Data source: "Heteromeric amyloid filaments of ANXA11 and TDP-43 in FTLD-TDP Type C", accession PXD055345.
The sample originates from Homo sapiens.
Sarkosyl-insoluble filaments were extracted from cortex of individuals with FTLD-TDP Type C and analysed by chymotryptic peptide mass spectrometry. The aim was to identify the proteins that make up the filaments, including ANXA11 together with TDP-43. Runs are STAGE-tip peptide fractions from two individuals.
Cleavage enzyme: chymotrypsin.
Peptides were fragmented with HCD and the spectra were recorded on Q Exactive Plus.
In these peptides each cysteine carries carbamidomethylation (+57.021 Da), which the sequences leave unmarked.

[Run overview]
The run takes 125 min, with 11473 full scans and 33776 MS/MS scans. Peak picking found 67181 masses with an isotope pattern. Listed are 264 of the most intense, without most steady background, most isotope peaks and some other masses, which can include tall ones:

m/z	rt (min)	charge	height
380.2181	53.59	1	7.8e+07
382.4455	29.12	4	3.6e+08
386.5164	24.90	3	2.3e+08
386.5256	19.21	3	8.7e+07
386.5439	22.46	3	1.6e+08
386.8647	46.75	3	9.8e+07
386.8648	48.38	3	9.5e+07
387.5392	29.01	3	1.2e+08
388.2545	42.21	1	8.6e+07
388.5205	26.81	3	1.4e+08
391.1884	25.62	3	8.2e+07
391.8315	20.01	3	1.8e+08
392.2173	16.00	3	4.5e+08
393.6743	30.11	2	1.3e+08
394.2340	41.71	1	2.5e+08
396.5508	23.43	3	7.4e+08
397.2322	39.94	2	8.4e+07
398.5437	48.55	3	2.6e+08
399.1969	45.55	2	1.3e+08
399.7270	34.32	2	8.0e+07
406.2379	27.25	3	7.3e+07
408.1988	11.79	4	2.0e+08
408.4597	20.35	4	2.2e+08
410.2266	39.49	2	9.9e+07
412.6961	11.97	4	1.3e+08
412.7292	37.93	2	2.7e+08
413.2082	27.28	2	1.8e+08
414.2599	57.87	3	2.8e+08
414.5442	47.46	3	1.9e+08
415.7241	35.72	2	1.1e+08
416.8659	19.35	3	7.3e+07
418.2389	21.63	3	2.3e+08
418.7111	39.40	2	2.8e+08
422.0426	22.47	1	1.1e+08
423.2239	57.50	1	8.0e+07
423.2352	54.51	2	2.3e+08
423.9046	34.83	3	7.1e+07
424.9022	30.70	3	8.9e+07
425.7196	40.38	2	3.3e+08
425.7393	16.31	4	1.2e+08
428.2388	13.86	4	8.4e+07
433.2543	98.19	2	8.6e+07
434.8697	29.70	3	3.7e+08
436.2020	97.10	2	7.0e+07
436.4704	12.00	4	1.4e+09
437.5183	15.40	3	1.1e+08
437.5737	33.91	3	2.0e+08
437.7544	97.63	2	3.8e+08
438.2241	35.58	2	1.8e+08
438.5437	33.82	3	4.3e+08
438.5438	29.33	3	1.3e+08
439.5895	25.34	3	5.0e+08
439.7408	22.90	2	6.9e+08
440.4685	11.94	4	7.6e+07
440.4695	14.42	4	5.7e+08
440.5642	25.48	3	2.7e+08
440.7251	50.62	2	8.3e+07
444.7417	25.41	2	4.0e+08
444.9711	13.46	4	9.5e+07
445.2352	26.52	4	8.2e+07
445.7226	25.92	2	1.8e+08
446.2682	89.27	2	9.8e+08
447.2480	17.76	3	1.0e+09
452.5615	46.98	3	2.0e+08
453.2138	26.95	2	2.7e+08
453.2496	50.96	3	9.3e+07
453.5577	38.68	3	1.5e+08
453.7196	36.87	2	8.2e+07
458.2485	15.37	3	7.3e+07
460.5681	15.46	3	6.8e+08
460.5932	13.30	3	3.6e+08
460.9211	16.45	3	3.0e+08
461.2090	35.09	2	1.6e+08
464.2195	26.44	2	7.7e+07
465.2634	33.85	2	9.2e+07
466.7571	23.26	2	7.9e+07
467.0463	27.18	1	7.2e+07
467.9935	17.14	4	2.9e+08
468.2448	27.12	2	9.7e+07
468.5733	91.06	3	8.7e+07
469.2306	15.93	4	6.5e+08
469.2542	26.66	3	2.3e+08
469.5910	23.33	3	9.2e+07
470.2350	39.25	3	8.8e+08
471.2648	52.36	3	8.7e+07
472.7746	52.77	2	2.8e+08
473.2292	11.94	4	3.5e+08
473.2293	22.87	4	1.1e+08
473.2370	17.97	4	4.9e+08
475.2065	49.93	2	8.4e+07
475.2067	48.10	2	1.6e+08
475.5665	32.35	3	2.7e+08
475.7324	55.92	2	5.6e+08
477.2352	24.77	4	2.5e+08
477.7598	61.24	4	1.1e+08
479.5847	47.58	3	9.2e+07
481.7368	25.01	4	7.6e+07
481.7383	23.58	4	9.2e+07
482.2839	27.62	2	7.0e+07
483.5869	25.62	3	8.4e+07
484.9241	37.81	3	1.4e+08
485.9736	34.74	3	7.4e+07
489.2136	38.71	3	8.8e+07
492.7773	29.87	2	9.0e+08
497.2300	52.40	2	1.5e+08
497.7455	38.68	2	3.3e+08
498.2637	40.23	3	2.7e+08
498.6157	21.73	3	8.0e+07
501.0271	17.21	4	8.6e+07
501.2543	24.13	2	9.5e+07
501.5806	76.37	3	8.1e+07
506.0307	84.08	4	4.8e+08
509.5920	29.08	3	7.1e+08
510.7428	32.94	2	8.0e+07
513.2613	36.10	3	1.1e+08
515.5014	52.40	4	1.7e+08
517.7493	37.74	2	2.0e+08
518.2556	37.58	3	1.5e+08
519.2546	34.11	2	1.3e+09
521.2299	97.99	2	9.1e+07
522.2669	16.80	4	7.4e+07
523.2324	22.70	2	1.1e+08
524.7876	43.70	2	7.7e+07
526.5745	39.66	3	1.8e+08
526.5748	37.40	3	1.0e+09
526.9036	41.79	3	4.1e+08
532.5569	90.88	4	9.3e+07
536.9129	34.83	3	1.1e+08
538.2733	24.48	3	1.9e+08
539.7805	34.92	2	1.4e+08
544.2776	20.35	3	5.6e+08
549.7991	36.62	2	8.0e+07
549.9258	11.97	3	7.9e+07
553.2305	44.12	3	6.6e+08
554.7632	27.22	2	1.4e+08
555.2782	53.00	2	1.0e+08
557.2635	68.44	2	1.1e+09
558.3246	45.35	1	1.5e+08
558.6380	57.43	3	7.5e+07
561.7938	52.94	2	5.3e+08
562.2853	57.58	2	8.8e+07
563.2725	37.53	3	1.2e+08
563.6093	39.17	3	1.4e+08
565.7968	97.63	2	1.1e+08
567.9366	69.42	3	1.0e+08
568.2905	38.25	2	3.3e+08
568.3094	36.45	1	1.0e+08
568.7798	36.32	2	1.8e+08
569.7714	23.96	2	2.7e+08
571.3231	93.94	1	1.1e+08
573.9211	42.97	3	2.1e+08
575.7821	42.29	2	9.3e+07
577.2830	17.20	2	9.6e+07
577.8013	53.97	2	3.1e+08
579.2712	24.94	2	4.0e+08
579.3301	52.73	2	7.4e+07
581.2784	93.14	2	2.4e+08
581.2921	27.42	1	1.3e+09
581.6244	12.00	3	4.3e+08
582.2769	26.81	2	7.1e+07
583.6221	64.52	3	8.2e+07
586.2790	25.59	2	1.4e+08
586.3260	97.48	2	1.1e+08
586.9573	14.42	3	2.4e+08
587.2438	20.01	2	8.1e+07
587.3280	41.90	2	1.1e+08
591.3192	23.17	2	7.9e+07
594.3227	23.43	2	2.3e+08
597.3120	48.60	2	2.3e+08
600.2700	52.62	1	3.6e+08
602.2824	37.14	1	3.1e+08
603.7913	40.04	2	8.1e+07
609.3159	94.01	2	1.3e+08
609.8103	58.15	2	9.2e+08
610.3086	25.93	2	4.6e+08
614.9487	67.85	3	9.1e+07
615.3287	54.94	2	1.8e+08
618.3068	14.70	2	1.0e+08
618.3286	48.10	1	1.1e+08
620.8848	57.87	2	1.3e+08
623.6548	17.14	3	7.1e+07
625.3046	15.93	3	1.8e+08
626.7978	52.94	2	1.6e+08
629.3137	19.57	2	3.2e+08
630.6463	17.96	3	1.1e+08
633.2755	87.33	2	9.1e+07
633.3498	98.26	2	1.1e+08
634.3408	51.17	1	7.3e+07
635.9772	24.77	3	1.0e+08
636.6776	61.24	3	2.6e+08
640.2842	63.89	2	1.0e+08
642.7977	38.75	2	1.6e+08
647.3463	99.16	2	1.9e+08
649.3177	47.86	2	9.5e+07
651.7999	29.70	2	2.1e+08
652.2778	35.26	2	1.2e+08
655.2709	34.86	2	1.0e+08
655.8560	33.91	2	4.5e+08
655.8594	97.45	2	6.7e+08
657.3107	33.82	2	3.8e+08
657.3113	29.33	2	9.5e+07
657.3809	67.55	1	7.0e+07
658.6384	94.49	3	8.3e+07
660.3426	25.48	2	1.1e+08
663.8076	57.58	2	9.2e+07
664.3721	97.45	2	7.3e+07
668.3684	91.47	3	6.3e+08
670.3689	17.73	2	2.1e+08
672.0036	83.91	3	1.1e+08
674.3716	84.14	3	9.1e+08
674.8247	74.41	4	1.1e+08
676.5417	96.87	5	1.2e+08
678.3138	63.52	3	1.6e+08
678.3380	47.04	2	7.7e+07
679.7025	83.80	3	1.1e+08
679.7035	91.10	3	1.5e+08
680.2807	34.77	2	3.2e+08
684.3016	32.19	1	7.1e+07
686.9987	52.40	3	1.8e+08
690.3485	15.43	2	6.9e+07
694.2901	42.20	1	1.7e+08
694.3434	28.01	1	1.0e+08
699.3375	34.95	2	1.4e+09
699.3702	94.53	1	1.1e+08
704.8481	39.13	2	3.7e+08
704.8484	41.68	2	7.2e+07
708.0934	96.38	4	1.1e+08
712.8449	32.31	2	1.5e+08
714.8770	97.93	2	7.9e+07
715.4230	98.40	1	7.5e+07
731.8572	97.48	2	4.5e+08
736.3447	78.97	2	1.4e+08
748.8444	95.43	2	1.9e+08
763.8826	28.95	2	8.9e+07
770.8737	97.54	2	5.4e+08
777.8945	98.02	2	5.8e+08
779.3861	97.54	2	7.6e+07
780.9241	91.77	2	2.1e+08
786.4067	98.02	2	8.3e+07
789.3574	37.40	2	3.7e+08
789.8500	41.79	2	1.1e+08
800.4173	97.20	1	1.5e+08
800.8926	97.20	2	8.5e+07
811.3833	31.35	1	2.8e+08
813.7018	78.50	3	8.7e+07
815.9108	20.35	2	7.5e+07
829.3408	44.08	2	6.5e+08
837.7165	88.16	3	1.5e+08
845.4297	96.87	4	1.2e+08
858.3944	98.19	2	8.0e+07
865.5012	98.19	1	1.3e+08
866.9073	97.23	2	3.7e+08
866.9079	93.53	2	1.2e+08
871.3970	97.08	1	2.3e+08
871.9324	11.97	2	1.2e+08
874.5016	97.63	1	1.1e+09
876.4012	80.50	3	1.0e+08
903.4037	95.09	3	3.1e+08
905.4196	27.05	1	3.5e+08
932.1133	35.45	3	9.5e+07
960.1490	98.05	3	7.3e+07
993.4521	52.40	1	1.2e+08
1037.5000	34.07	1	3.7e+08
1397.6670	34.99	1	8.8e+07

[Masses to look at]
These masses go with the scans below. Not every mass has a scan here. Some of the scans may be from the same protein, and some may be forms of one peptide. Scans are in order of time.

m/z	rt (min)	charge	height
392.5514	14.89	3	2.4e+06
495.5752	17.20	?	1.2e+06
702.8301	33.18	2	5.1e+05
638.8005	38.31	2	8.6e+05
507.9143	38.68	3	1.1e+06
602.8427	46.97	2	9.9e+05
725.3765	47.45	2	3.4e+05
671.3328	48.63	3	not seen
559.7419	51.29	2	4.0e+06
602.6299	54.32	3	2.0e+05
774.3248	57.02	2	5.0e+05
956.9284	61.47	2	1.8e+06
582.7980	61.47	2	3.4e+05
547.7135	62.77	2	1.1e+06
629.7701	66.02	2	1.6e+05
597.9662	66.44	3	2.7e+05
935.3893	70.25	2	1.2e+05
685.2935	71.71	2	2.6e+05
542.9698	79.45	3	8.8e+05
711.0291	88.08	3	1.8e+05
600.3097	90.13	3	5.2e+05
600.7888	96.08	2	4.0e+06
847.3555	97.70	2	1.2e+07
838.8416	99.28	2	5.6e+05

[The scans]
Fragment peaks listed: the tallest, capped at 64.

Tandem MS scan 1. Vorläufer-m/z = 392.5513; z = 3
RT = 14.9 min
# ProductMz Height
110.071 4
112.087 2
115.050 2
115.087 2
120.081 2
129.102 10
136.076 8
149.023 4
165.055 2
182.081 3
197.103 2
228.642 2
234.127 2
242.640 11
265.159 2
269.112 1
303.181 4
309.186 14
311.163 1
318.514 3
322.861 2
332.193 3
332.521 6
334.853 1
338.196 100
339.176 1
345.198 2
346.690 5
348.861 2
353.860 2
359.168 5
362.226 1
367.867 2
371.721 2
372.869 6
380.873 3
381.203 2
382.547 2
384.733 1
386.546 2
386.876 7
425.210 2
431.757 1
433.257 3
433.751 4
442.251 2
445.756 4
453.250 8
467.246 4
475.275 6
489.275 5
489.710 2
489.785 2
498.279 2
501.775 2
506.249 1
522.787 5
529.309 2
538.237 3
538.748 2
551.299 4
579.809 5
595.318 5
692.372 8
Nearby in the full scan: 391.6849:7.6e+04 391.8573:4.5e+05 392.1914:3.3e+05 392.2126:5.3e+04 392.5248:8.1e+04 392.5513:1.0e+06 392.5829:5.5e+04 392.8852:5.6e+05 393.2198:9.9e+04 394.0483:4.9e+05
Peptide call: GGRGRPGIRSY
P(correct): 99%
Lower-ranked matches: nothing close
Interpreted peaks: 242.640: b5^2+, 453.250: y8^2+, 136.076: imm(Y), 692.372: y6, 386.876: precursor-NH3^3+, 522.787: y9-NH3^2+, 346.690: y6^2+, 489.275: b10-NH3^2+, 595.318: y5, 551.299: y10-NH3^2+, 467.246: b5-NH3, 445.756: b9-NH3^2+, 182.081: y1, 234.127: b5-NH3^2+, 386.546: precursor-H2O^3+, 115.050: b2, 112.087: imm(R-NH3), 425.210: y3, 269.112: y2, 311.163: b7-NH3^2+

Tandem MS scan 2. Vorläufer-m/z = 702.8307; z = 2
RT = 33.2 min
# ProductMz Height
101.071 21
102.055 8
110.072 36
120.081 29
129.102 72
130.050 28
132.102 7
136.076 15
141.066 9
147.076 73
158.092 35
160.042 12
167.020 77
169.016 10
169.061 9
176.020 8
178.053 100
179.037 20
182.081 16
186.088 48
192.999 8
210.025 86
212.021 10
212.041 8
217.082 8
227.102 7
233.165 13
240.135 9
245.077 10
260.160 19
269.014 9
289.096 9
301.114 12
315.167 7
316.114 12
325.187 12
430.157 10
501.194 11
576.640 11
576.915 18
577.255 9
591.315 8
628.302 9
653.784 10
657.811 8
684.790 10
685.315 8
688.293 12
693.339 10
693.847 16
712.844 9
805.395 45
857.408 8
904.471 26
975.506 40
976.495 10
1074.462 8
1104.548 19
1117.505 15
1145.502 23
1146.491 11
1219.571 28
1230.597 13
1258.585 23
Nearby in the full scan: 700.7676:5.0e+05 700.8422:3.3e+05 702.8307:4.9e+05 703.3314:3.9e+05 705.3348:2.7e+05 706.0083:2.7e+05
Peptide call: NADEAVTRGCALQ
P(correct): 99%
Lower-ranked matches: nothing close
Interpreted peaks: 147.076: y1, 186.088: b2, 805.395: y7, 975.506: y9, 158.092: a2, 130.050: y1-NH3, 1219.571: y11, 904.471: y8, 1145.502: b11, 1258.585: b12, 101.071: imm(Q), 1104.548: y10, 260.160: y2, 1117.505: a11, 1230.597: a12, 316.114: ADE internal, 301.114: b3, 501.194: b5, 430.157: b4, 169.061: b2-NH3, 289.096: GCA internal, 1074.462: b10, 857.408: b8, 102.055: imm(E)

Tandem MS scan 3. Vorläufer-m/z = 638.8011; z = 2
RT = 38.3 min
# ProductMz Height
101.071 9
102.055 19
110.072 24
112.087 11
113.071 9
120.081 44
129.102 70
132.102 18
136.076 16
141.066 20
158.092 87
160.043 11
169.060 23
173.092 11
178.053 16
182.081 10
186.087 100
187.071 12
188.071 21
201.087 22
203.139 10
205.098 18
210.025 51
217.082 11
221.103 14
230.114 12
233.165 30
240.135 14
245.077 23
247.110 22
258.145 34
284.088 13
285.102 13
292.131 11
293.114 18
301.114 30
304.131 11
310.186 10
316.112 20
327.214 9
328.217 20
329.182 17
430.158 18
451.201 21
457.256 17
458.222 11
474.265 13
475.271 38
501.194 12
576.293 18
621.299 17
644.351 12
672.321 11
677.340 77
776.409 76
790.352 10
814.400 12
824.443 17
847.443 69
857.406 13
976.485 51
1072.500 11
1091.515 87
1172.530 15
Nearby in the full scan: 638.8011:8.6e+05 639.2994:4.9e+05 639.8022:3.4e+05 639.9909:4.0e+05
Relative to scan 2, the neutral mass is about 128.06 Da lighter. Recurring here: scan 2's b2, b3, b4, b5 and b8. Moved by the same mass: that scan's y2 to 132.102 (y1 here), y7 to 677.340 (y6 here), y8 to 776.409 (y7 here), y9 to 847.443 (y8 here), y10 to 976.485 (y9 here).
Peptide call: NADEAVTRGCAL
P(correct): 99%
Lower-ranked matches: nothing close
Interpreted peaks: 186.087: b2, 158.092: a2, 1091.515: y10, 677.340: y6, 776.409: y7, 847.443: y8, 976.485: y9, 301.114: b3, 245.077: DE internal, 169.060: b2-NH3, 201.087: EA internal, 316.112: ADE internal, 102.055: imm(E), 576.293: y5, 430.158: b4, 132.102: y1, 857.406: b8, 284.088: b3-NH3, 501.194: b5, 187.071: AD internal, 217.082: DE-CO internal, 173.092: EA-CO internal, 112.087: imm(R-NH3), 203.139: y2

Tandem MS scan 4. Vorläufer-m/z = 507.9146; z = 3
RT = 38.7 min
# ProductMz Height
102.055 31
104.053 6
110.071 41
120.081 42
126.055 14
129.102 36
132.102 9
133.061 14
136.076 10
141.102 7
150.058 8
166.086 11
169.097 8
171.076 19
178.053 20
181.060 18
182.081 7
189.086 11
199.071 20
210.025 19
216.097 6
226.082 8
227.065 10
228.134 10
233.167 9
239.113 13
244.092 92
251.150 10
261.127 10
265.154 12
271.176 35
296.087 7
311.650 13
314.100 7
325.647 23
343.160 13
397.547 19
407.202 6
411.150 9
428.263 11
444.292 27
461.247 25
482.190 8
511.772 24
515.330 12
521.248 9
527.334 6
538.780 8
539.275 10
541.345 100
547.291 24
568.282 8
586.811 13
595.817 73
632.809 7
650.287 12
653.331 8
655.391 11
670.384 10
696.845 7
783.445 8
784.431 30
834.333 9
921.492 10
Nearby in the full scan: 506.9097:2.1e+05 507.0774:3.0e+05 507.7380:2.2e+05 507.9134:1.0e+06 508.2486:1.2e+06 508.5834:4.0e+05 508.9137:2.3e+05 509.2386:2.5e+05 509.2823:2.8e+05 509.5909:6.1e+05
Peptide call: ESDPATHNEPGVRL
P(correct): 99%
Lower-ranked matches: nothing close
Interpreted peaks: 541.345: y5, 244.092: NE internal, 595.817: y11^2+, 110.071: imm(H), 271.176: y5^2+, 102.055: a1, 784.431: y7, 444.292: y4, 461.247: y8^2+, 511.772: y9^2+, 547.291: y10^2+, 199.071: b2-H2O, 397.547: y11^3+, 239.113: TH internal, 586.811: y11-H2O^2+, 650.287: PATHNE internal, 189.086: a2, 670.384: y6, 921.492: y8, 411.150: b4-H2O, 834.333: b8-H2O, 521.248: PATHN internal, 132.102: y1, 653.331: y12^2+, 538.780: y10-NH3^2+, 226.082: NE-H2O internal, 482.190: b5-H2O, 169.097: PA internal, 314.100: b3-H2O, 696.845: y13^2+, 141.102: PA-CO internal, 407.202: PATH internal, 216.097: NE-CO internal

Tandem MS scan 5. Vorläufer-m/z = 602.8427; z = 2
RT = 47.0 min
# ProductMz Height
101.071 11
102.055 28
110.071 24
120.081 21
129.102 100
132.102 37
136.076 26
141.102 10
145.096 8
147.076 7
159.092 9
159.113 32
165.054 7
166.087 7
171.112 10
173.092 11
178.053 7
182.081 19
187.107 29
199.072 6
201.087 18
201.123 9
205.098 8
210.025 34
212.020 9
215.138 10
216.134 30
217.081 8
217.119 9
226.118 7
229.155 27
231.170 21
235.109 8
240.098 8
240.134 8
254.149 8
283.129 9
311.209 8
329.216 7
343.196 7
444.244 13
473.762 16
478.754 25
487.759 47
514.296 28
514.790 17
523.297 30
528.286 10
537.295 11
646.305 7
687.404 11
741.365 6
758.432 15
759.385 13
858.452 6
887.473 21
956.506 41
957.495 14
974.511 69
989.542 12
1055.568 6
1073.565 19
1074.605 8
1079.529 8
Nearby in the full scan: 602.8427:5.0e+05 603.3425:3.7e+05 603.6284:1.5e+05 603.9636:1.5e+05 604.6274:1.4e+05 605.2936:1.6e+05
Peptide call: SKLKETAESVL
P(correct): 99%
Lower-ranked matches: nothing close
Interpreted peaks: 974.511: b9, 487.759: b9^2+, 956.506: b9-H2O, 132.102: y1, 216.134: b2, 102.055: imm(E), 478.754: b9-H2O^2+, 887.473: b8, 231.170: y2, 1073.565: b10, 758.432: b7, 957.495: b9-NH3, 444.244: b8^2+, 989.542: y9, 537.295: b10^2+, 687.404: b6, 528.286: b10-H2O^2+, 311.209: b3-H2O, 329.216: b3, 1055.568: b10-H2O, 858.452: y8-H2O

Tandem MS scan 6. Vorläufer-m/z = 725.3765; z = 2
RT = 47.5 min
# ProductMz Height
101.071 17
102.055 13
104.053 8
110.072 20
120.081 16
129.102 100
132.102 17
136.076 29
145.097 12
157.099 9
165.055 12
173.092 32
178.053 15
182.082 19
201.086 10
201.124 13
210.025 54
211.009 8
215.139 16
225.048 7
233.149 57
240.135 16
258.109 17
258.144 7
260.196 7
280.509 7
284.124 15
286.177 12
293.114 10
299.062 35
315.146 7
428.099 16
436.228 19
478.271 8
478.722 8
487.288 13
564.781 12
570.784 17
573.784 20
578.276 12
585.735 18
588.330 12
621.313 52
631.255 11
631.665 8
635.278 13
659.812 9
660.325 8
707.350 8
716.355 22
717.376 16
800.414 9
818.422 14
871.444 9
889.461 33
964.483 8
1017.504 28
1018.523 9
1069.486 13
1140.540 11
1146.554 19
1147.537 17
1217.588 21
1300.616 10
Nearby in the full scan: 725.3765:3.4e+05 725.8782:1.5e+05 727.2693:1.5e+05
Peptide call: KSISATETAQEATL
P(correct): 99%
Lower-ranked matches: nothing close
Interpreted peaks: 233.149: y2, 889.461: b9, 1217.588: b12, 573.784: b11^2+, 436.228: b9-H2O^2+, 1146.554: b11, 132.102: y1, 101.071: imm(Q), 717.376: b7, 215.139: y2-H2O, 818.422: b8, 487.288: b5, 102.055: imm(E), 564.781: b11-H2O^2+, 588.330: b6, 286.177: y3-H2O, 871.444: b9-H2O, 800.414: b8-H2O

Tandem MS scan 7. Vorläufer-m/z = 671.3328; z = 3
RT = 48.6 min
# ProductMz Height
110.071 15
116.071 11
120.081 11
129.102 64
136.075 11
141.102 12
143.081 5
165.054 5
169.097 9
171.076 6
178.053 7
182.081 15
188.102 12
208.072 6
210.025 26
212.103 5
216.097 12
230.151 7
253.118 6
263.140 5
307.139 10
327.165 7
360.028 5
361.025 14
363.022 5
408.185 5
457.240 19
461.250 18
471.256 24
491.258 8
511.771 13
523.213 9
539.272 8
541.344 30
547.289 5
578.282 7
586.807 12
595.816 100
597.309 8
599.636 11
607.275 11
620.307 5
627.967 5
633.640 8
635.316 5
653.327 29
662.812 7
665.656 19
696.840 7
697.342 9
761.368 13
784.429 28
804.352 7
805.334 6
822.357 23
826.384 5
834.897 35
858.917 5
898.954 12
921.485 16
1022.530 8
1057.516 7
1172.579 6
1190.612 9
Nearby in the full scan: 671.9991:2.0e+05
Against scan 4, this peptide measures about 490.25 Da heavier. Recurring here: that scan's y7, y8, y8^2+, y9^2+, y10^2+, y11^2+, y12^2+ and y13^2+.
Peptide call: NTKFESDPATHNEPGVRL
P(correct): 99%
Lower-ranked matches: nothing close
Interpreted peaks: 595.816: y11^2+, 834.897: y15^2+, 541.344: y5, 653.327: y12^2+, 784.429: y7, 822.357: b7, 665.656: precursor-NH3^3+, 461.250: y8^2+, 921.485: y8, 110.071: imm(H), 761.368: y14^2+, 511.771: y9^2+, 141.102: PA-CO internal, 898.954: y16^2+, 188.102: a2, 586.807: y11-H2O^2+, 216.097: b2, 599.636: y16^3+, 120.081: imm(F), 169.097: PA internal, 697.342: y13^2+ iso1, 1190.612: y11, 1022.530: y9, 491.258: b4, 804.352: b7-H2O, 696.840: y13^2+, 230.151: TK internal, 327.165: b3-NH3, 805.334: b7-NH3, 826.384: y15-NH3^2+, 547.289: y10^2+, 620.307: b5

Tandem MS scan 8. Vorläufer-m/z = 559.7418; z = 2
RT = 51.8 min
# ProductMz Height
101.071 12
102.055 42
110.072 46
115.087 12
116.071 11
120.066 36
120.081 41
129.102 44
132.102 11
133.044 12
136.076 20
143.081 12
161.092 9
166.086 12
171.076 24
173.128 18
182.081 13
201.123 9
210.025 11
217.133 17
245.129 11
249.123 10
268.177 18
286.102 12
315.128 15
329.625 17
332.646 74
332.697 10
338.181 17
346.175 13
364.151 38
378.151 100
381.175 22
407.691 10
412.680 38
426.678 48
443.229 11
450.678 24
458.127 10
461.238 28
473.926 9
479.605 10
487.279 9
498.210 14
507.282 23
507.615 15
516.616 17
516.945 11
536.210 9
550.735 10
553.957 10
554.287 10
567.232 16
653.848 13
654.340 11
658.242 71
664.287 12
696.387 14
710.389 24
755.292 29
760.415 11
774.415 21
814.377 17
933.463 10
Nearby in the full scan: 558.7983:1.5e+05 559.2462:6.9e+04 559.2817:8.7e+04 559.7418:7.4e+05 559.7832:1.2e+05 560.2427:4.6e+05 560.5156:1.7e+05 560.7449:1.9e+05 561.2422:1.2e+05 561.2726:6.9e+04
Peptide call: not identified

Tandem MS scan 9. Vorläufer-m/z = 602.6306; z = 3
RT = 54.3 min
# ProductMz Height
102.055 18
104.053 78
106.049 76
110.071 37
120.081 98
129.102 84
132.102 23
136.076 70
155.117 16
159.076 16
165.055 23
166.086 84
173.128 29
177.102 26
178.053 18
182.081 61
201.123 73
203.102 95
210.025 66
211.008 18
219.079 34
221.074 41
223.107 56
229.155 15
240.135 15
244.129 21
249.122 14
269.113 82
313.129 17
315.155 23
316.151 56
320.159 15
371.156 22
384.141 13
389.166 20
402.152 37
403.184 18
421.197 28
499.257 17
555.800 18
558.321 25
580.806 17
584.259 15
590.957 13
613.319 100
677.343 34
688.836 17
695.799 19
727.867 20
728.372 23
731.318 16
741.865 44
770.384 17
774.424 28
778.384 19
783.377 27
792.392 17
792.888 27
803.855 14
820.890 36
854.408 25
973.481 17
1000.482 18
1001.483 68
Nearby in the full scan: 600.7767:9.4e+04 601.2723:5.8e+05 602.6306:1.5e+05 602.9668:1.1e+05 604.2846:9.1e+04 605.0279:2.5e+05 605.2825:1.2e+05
Peptide call: AREREQVQLDQETGF
P(correct): 99%
Lower-ranked matches: nothing close
Interpreted peaks: 613.319: b10^2+, 120.081: imm(F), 166.086: y1, 223.107: y2, 741.865: b12^2+, 820.890: b14^2+, 677.343: b11^2+, 783.377: b13-H2O^2+, 792.888: b13^2+ iso1, 102.055: imm(E), 555.800: b9^2+, 770.384: b6, 792.392: b13^2+, 499.257: b8^2+

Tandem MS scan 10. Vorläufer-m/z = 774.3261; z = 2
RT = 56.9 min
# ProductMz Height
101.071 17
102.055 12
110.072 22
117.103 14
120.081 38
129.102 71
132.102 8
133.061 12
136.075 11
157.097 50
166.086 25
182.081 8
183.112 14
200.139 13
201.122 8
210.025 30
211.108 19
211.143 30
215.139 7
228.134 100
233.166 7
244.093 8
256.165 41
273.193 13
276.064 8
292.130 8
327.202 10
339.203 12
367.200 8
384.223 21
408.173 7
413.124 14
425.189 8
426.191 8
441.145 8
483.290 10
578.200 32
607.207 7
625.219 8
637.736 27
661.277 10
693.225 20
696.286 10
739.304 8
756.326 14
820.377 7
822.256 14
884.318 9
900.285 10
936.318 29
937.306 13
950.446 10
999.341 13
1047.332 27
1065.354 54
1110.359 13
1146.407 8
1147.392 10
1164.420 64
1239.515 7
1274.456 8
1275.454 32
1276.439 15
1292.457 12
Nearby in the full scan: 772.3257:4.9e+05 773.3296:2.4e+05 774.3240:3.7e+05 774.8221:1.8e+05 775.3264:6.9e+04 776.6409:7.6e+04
Peptide call: GVVQVENEN(deam)HCDF
P(correct): 95%
Lower-ranked matches: nothing close
Interpreted peaks: 228.134: VQ internal, 129.102: a2, 1164.420: y9, 1065.354: y8, 157.097: b2, 256.165: b3, 120.081: imm(F), 578.200: y4, 1275.454: y10-NH3, 936.318: y7, 637.736: y10-H2O^2+, 1047.332: y8-H2O, 166.086: y1, 110.072: imm(H), 384.223: b4, 693.225: y5, 101.071: imm(Q), 413.124: N(deam)HC internal, 200.139: VQ-CO internal, 102.055: imm(E), 1147.392: y9-NH3, 483.290: b5, 696.286: y11^2+, 327.202: VVQ internal, 441.145: y3, 367.200: b4-NH3, 276.064: CD internal, 1274.456: y10-H2O, 244.093: EN internal, 1146.407: y9-H2O

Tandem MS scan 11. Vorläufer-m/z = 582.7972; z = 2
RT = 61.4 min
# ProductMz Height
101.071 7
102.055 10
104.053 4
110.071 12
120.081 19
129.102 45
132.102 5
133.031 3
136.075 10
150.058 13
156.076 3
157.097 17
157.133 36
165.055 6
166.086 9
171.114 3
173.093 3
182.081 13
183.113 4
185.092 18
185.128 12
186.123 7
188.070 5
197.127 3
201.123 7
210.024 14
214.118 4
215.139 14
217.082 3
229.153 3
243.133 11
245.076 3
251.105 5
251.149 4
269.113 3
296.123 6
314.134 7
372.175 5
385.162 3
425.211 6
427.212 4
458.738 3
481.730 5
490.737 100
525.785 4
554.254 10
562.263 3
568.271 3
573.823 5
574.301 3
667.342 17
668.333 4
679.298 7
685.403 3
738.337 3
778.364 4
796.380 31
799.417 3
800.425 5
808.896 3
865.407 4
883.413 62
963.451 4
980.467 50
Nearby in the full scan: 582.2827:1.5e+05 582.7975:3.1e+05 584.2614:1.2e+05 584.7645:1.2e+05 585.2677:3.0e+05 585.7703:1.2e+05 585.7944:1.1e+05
Peptide call: ALPSELERSY
P(correct): 99%
Lower-ranked matches: nothing close
Interpreted peaks: 490.737: y8^2+, 883.413: y7, 980.467: y8, 157.133: a2, 796.380: y6, 185.092: PS internal, 667.342: y5, 157.097: PS-CO internal, 215.139: EL-CO internal, 182.081: y1, 185.128: b2, 243.133: EL internal, 102.055: imm(E), 136.075: imm(Y), 554.254: y4, 314.134: PSE internal, 425.211: y3, 296.123: PSE-H2O internal, 481.730: y8-H2O^2+, 251.105: y2-H2O, 372.175: ELE internal, 778.364: y6-H2O, 865.407: y7-H2O, 269.113: y2, 217.082: SE internal

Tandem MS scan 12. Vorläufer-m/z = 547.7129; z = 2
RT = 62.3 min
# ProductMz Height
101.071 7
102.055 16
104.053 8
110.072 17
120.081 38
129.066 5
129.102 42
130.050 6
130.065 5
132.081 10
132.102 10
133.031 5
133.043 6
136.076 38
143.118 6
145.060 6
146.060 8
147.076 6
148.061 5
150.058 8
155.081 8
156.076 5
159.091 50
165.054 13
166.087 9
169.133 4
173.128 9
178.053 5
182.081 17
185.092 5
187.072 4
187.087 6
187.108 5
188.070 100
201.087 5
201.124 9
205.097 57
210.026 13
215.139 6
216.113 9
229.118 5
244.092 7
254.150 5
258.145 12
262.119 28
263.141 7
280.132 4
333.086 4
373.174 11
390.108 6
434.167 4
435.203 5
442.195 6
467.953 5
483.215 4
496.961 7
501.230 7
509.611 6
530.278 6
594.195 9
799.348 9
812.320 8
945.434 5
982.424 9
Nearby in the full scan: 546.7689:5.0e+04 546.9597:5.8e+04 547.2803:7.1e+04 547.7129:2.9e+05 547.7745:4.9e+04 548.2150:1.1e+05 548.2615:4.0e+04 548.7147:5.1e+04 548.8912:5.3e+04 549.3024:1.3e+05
Peptide call: SGLDQCDGGW
P(correct): 99%
Lower-ranked matches: nothing close
Interpreted peaks: 205.097: y1, 159.091: imm(W), 262.119: y2, 258.145: b3, 373.174: b4, 594.195: y5, 501.230: b5, 101.071: imm(Q), 145.060: b2, 133.043: imm(C(cam)), 390.108: CDGG internal, 187.087: y1-H2O, 434.167: y4, 333.086: CDG internal, 483.215: b5-H2O

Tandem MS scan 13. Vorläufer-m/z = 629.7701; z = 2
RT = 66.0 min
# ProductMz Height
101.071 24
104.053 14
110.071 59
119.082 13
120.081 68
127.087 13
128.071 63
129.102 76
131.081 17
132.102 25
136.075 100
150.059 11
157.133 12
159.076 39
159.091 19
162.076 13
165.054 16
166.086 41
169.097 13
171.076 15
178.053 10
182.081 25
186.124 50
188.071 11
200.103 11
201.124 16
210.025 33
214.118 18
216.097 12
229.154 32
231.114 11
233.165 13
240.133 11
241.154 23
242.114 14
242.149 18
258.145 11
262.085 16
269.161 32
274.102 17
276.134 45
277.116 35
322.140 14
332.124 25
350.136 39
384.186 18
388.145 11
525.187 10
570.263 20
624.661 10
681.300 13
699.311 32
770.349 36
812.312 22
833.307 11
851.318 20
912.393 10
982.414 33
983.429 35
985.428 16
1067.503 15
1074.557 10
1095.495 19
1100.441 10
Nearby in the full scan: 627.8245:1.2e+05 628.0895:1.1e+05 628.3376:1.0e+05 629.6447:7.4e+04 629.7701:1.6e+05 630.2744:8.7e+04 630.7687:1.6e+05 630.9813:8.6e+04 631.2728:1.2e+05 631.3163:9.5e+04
Peptide call: TGDNTAEWDHL
P(correct): 99%
Lower-ranked matches: nothing close
Interpreted peaks: 110.071: imm(H), 159.076: b2, 770.349: y6, 699.311: y5, 269.161: y2, 132.102: y1, 570.263: y4, 159.091: imm(W), 384.186: y3, 274.102: b3, 131.081: a2, 985.428: y8, 681.300: y5-H2O, 388.145: b4

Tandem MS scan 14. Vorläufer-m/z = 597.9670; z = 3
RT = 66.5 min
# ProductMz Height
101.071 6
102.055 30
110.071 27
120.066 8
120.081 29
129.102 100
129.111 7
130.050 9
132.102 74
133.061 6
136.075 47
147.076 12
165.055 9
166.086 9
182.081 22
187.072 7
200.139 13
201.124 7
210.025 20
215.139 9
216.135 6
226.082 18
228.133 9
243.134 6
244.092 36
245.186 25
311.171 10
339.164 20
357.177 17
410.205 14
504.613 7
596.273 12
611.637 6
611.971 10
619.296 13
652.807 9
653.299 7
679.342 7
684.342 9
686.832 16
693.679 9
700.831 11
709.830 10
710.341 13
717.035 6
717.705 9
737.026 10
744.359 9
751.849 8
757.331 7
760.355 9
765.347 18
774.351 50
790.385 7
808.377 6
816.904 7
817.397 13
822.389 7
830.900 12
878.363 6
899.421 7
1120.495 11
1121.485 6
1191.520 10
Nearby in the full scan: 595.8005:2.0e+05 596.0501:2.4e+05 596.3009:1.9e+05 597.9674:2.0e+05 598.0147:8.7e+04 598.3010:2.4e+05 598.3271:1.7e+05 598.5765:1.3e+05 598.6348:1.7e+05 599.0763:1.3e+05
Peptide call: ENLANKADRDQYELL
P(correct): 90%
Lower-ranked matches: nothing close
Interpreted peaks: 132.102: y1, 774.351: b13^2+, 136.075: imm(Y), 244.092: b2, 102.055: a1, 245.186: y2, 339.164: b3-H2O, 226.082: b2-H2O, 765.347: b13-H2O^2+, 357.177: b3, 410.205: b4-H2O, 619.296: b11-H2O^2+, 200.139: KA internal, 830.900: b14^2+, 700.831: b12-H2O^2+, 709.830: b12^2+, 228.133: NL internal, 215.139: EL-CO internal, 822.389: b14-NH3^2+, 187.072: AD internal, 243.134: EL internal, 101.071: imm(Q)

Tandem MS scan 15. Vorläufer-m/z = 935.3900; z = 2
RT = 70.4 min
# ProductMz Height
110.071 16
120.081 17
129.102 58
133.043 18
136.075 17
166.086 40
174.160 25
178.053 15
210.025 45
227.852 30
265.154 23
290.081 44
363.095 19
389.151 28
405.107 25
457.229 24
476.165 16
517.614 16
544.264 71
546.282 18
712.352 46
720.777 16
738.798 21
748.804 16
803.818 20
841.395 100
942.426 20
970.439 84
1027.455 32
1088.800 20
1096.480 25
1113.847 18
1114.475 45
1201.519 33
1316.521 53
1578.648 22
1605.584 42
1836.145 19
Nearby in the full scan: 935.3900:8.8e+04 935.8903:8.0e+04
Peptide call: RWNSPAEEGSSDCEVF
P(correct): 99%
Lower-ranked matches: nothing close
Interpreted peaks: 841.395: b7, 970.439: b8, 544.264: b4, 712.352: b6, 1114.475: b10, 290.081: CE internal, 166.086: y1, 1201.519: b11, 1027.455: b9, 389.151: CEV internal, 1096.480: b10-H2O, 405.107: DCE internal, 457.229: b3, 265.154: y2, 738.798: b13^2+, 363.095: SDC internal, 133.043: imm(C(cam)), 120.081: imm(F)

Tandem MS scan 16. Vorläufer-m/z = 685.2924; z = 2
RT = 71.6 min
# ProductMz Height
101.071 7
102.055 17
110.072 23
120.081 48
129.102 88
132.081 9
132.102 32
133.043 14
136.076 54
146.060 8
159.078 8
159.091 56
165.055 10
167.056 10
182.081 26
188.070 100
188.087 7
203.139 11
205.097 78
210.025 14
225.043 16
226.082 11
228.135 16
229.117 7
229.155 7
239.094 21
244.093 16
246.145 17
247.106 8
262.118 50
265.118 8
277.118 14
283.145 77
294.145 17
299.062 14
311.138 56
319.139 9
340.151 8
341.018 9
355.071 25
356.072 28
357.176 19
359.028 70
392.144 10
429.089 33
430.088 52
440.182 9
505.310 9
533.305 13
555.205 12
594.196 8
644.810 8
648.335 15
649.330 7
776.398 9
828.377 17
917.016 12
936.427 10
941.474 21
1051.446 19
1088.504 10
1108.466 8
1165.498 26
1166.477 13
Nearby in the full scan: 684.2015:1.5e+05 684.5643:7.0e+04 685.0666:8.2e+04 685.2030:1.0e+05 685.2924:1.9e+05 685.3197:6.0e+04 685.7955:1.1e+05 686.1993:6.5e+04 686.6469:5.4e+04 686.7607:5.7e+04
Relative to scan 12, this peptide measures about 275.16 Da heavier. Recurring here: scan 12's y1, y2 and y5. Moved by the same mass: that scan's b3 to 533.305 (b5 here), b4 to 648.335 (b6 here), b5 to 776.398 (b7 here).
Peptide call: KFSGLDQCDGGW
P(correct): 99%
Lower-ranked matches: nothing close
Interpreted peaks: 205.097: y1, 159.091: imm(W), 262.118: y2, 120.081: imm(F), 1165.498: b11, 357.176: LDQ internal, 1051.446: b9, 648.335: b6, 133.043: imm(C(cam)), 533.305: b5, 936.427: b8, 319.139: y3, 776.398: b7, 505.310: a5, 594.196: y5, 1108.466: b10, 101.071: imm(Q)

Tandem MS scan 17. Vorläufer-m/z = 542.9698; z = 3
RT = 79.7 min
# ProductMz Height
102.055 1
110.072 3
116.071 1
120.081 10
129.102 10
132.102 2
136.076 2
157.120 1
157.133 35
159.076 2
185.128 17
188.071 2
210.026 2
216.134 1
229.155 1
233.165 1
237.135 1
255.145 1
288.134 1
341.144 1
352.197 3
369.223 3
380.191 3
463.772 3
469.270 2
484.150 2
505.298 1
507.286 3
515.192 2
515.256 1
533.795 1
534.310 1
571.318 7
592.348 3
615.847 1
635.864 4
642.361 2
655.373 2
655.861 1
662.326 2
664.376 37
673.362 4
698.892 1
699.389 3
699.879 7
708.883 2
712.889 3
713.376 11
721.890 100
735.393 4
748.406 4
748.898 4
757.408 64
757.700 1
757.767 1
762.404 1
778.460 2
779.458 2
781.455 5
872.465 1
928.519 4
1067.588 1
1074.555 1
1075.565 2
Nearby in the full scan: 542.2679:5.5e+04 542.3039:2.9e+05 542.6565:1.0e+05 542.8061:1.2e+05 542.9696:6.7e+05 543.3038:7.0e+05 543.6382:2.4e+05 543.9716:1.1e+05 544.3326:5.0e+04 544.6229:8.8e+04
Peptide call: LADGSVRFPITTPRP
P(correct): 99%
Lower-ranked matches: nothing close
Interpreted peaks: 721.890: y13^2+, 757.408: y14^2+, 664.376: y12^2+, 157.133: a2, 185.128: b2, 713.376: y13-NH3^2+, 120.081: imm(F), 571.318: y5, 781.455: y7, 635.864: y11^2+, 748.406: y14-H2O^2+, 928.519: y8, 748.898: y14-NH3^2+, 712.889: y13-H2O^2+, 592.348: y10^2+, 352.197: y3-NH3, 369.223: y3, 655.373: y12-H2O^2+, 655.861: y12-NH3^2+, 116.071: y1, 255.145: y2-NH3, 1067.588: y9-NH3

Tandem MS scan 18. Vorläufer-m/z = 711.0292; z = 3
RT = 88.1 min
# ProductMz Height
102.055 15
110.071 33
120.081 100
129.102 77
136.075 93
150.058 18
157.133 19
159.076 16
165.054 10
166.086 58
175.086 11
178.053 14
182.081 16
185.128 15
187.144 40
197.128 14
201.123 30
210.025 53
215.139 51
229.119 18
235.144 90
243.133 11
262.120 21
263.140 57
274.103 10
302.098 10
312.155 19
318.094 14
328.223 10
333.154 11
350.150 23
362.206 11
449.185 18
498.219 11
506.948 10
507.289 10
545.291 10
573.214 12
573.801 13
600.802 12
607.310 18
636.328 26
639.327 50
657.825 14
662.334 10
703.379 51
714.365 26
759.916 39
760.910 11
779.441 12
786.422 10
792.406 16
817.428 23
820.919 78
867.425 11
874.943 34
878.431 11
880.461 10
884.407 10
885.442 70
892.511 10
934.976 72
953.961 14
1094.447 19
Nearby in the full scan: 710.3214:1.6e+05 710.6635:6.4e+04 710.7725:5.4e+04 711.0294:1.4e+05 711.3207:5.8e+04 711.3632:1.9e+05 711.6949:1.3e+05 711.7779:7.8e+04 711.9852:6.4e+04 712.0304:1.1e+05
Peptide call: YVVEGGVLNPACAPEMRRL
P(correct): 90%
Lower-ranked matches: nothing close
Interpreted peaks: 136.075: imm(Y), 235.144: a2, 820.919: y15^2+, 934.976: y17^2+, 885.442: y16^2+, 263.140: b2, 714.365: y12^2+, 792.406: y14^2+, 102.055: imm(E), 657.825: y11^2+, 600.802: y10^2+, 362.206: b3

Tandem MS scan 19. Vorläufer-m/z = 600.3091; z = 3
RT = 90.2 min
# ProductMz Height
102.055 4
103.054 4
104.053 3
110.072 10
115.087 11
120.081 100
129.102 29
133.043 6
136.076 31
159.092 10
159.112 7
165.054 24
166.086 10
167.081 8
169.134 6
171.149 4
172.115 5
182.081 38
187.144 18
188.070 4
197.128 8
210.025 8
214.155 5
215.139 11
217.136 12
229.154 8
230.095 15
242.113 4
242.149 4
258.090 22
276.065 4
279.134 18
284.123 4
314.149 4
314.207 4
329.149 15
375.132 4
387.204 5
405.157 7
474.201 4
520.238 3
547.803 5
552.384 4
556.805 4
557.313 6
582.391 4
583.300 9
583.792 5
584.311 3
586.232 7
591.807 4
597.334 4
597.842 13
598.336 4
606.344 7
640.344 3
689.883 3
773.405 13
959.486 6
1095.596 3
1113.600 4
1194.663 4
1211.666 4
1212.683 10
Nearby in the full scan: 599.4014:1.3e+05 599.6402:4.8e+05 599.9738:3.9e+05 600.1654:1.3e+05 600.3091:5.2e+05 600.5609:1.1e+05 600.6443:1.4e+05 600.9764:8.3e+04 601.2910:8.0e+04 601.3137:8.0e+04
Peptide call: KKPVVDCVVSVPCFY as its M+2 isotope
P(correct): 90%
Lower-ranked matches: nothing close
Interpreted peaks: 120.081: imm(F), 182.081: y1, 136.076: imm(Y), 129.102: b2^2+, 258.090: PC internal, 329.149: y2, 230.095: PC-CO internal, 197.128: PV internal, 606.344: b11^2+, 405.157: PCF internal, 586.232: y4, 169.134: PV-CO internal, 133.043: imm(C(cam)), 547.803: b10-H2O^2+, 1194.663: b11-NH3, 375.132: VDC internal, 276.065: DC internal, 552.384: b5, 1211.666: b11, 474.201: VVDC internal, 556.805: b10^2+, 597.334: b11-H2O^2+, 1095.596: b10-NH3

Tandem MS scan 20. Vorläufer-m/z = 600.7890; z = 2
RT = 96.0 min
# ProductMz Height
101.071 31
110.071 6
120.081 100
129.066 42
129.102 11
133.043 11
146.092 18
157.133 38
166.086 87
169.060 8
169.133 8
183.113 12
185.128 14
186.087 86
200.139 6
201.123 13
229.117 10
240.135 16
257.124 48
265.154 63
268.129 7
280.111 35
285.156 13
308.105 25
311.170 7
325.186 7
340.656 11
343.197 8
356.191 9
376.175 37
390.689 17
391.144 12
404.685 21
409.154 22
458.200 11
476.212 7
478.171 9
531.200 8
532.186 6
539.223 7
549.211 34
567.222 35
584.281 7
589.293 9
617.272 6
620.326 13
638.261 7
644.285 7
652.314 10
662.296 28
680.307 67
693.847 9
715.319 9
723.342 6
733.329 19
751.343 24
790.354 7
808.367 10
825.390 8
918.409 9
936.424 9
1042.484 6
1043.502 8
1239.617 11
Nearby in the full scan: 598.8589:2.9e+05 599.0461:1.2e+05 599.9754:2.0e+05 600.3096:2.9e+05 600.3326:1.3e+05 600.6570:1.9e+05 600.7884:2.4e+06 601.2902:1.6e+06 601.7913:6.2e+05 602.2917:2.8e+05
Peptide call: CFTSALAGQVF
P(correct): 99%
Lower-ranked matches: nothing close
Interpreted peaks: 120.081: imm(F), 166.086: y1, 186.087: GQ internal, 680.307: b6, 265.154: y2, 257.124: AGQ internal, 129.066: AG internal, 157.133: AL-CO internal, 567.222: b5, 280.111: a2, 549.211: b5-H2O, 101.071: imm(Q), 662.296: b6-H2O, 308.105: b2, 751.343: b7, 409.154: b3, 733.329: b7-H2O, 185.128: AL internal, 285.156: GQV internal, 391.144: b3-H2O, 133.043: a1, 652.314: a6, 808.367: b8, 936.424: b9, 478.171: b4-H2O, 918.409: b9-H2O, 356.191: AGQV internal, 343.197: SALA internal, 790.354: b8-H2O

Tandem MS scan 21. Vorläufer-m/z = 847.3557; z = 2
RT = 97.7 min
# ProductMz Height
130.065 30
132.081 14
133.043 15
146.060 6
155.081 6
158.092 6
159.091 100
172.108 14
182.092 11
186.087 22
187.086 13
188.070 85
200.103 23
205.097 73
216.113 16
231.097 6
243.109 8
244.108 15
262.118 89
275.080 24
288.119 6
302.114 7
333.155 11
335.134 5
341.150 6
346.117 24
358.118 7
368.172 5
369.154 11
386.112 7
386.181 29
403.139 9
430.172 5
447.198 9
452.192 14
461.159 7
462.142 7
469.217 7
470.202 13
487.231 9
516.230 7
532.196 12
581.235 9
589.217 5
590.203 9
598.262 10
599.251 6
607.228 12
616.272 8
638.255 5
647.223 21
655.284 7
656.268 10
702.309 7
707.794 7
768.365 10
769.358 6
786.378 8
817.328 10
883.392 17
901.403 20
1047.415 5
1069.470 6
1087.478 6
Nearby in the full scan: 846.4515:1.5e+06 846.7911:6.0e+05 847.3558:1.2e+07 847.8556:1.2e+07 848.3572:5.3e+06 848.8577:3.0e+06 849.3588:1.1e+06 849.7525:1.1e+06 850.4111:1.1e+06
Peptide call: QAWTEGLDWCNAGW
P(correct): 99%
Lower-ranked matches: nothing close
Interpreted peaks: 159.091: imm(W), 262.118: y2, 205.097: y1, 386.181: b3, 346.117: CNA internal, 275.080: CN internal, 200.103: b2, 186.087: NA internal, 901.403: b8, 883.392: b8-H2O, 244.108: y2-H2O, 133.043: imm(C(cam)), 172.108: a2, 187.086: y1-H2O, 470.202: b4-NH3, 532.196: WCNA internal, 607.228: y5, 369.154: b3-NH3, 333.155: y3, 182.092: b2-H2O, 656.268: b6-NH3, 768.365: b7-H2O, 598.262: b5-H2O, 447.198: y4, 590.203: y5-NH3, 403.139: CNAG internal, 487.231: b4, 786.378: b7, 616.272: b5, 243.109: NAG internal, 302.114: DW internal, 469.217: b4-H2O, 655.284: b6-H2O, 461.159: WCN internal, 462.142: DWC internal, 158.092: NA-CO internal, 1069.470: b9-H2O, 1087.478: b9, 231.097: TE internal, 288.119: TEG internal, 430.172: y4-NH3, 368.172: b3-H2O

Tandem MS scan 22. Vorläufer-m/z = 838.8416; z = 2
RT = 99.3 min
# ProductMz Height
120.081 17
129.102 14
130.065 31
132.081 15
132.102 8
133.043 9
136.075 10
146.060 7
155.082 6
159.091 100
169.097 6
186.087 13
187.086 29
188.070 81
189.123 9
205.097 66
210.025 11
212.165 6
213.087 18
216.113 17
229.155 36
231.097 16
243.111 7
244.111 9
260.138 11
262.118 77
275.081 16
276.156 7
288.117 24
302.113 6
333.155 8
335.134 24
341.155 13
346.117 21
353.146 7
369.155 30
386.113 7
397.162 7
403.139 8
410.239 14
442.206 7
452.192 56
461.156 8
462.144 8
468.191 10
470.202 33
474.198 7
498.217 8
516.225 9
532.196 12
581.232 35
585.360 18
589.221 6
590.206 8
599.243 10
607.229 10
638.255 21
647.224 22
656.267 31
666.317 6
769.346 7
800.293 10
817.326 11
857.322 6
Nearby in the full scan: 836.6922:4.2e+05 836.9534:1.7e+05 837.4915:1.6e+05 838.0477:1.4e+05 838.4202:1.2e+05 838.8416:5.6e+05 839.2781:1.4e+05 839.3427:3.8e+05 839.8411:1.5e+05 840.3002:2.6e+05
Against scan 21, this peptide measures about 17.03 Da lighter. Shared peaks include that scan's y1, y2, y3 and y5. Moved by the same mass: that scan's b3 to 369.155, b4 to 470.202, b5 to 599.243, b7 to 769.346.
Peptide call: (pyro)-QAWTEGLDWCNAGW
P(correct): 99%
Lower-ranked matches: nothing close
Interpreted peaks: 159.091: imm(W), 262.118: y2, 205.097: y1, 452.192: b4-H2O, 581.232: b5-H2O, 470.202: b4, 656.267: b6, 369.155: b3, 187.086: y1-H2O, 288.117: TEG internal, 346.117: CNA internal, 638.255: b6-H2O, 213.087: TE-H2O internal, 231.097: TE internal, 275.081: CN internal, 186.087: NA internal, 532.196: WCNA internal, 607.229: y5, 599.243: b5, 133.043: imm(C(cam)), 333.155: y3, 461.156: WCN internal, 462.144: DWC internal, 590.206: y5-NH3, 403.139: CNAG internal, 243.111: NAG internal, 442.206: a4, 769.346: b7, 474.198: WTEG internal, 302.113: DW internal, 155.082: a2

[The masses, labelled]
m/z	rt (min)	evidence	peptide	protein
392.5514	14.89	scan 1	GGRGRPGIRSY	HAPLN2
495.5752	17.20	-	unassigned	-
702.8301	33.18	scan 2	NADEAVTRGCALQ	HSPA4
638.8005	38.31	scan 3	NADEAVTRGCAL	HSPA4
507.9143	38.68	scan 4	ESDPATHNEPGVRL	SEPTIN11
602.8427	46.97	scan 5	SKLKETAESVL	HSPA4
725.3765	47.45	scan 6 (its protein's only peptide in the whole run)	KSISATETAQEATL	TEP1 (rests on one peptide)
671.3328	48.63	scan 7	NTKFESDPATHNEPGVRL	SEPTIN11
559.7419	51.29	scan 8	unassigned	-
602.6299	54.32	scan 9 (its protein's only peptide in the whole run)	AREREQVQLDQETGF	ARHGEF4 (rests on one peptide)
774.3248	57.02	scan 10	GVVQVENEN(deam)HCDF	SEPTIN11 (or a close relative)
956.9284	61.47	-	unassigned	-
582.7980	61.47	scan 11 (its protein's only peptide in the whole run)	ALPSELERSY	CUL1 (rests on one peptide)
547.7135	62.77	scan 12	SGLDQCDGGW	HAPLN2
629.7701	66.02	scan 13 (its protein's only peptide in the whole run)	TGDNTAEWDHL	GANAB (rests on one peptide)
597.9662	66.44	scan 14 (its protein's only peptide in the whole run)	ENLANKADRDQYELL	TF (rests on one peptide)
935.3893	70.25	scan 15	RWNSPAEEGSSDCEVF	HSPA4
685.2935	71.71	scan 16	KFSGLDQCDGGW	HAPLN2
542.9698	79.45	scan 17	LADGSVRFPITTPRP	HAPLN2
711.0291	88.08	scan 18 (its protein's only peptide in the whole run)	YVVEGGVLNPACAPEMRRL	YOD1 (rests on one peptide)
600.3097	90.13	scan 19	KKPVVDCVVSVPCFY as its M+2 isotope	HSPA4
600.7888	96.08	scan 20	CFTSALAGQVF	HAPLN2
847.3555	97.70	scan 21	QAWTEGLDWCNAGW	HAPLN2
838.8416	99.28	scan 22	(pyro)-QAWTEGLDWCNAGW	HAPLN2

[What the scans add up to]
- Scans 1, 12, 16, 17, 20, 21 and 22: 6 peptides of Hyaluronan and proteoglycan link protein 2 (HAPLN2, Q9GZV7). These scans cover residues 185-198, 216-226, 240-250 and 283-309 of its 340 residues.
- Scans 2, 3, 5, 15 and 19: 5 peptides of Heat shock 70 kDa protein 4 (HSPA4, P34932). These scans cover residues 123-148, 367-379 and 405-420 of its 840 residues.
- Scans 4, 7 and 10: 3 peptides of Septin-11 (SEPTIN11, Q9NVA2). These scans cover residues 63-80 and 258-270 of its 429 residues. 1 of the peptides could also come from a close relative.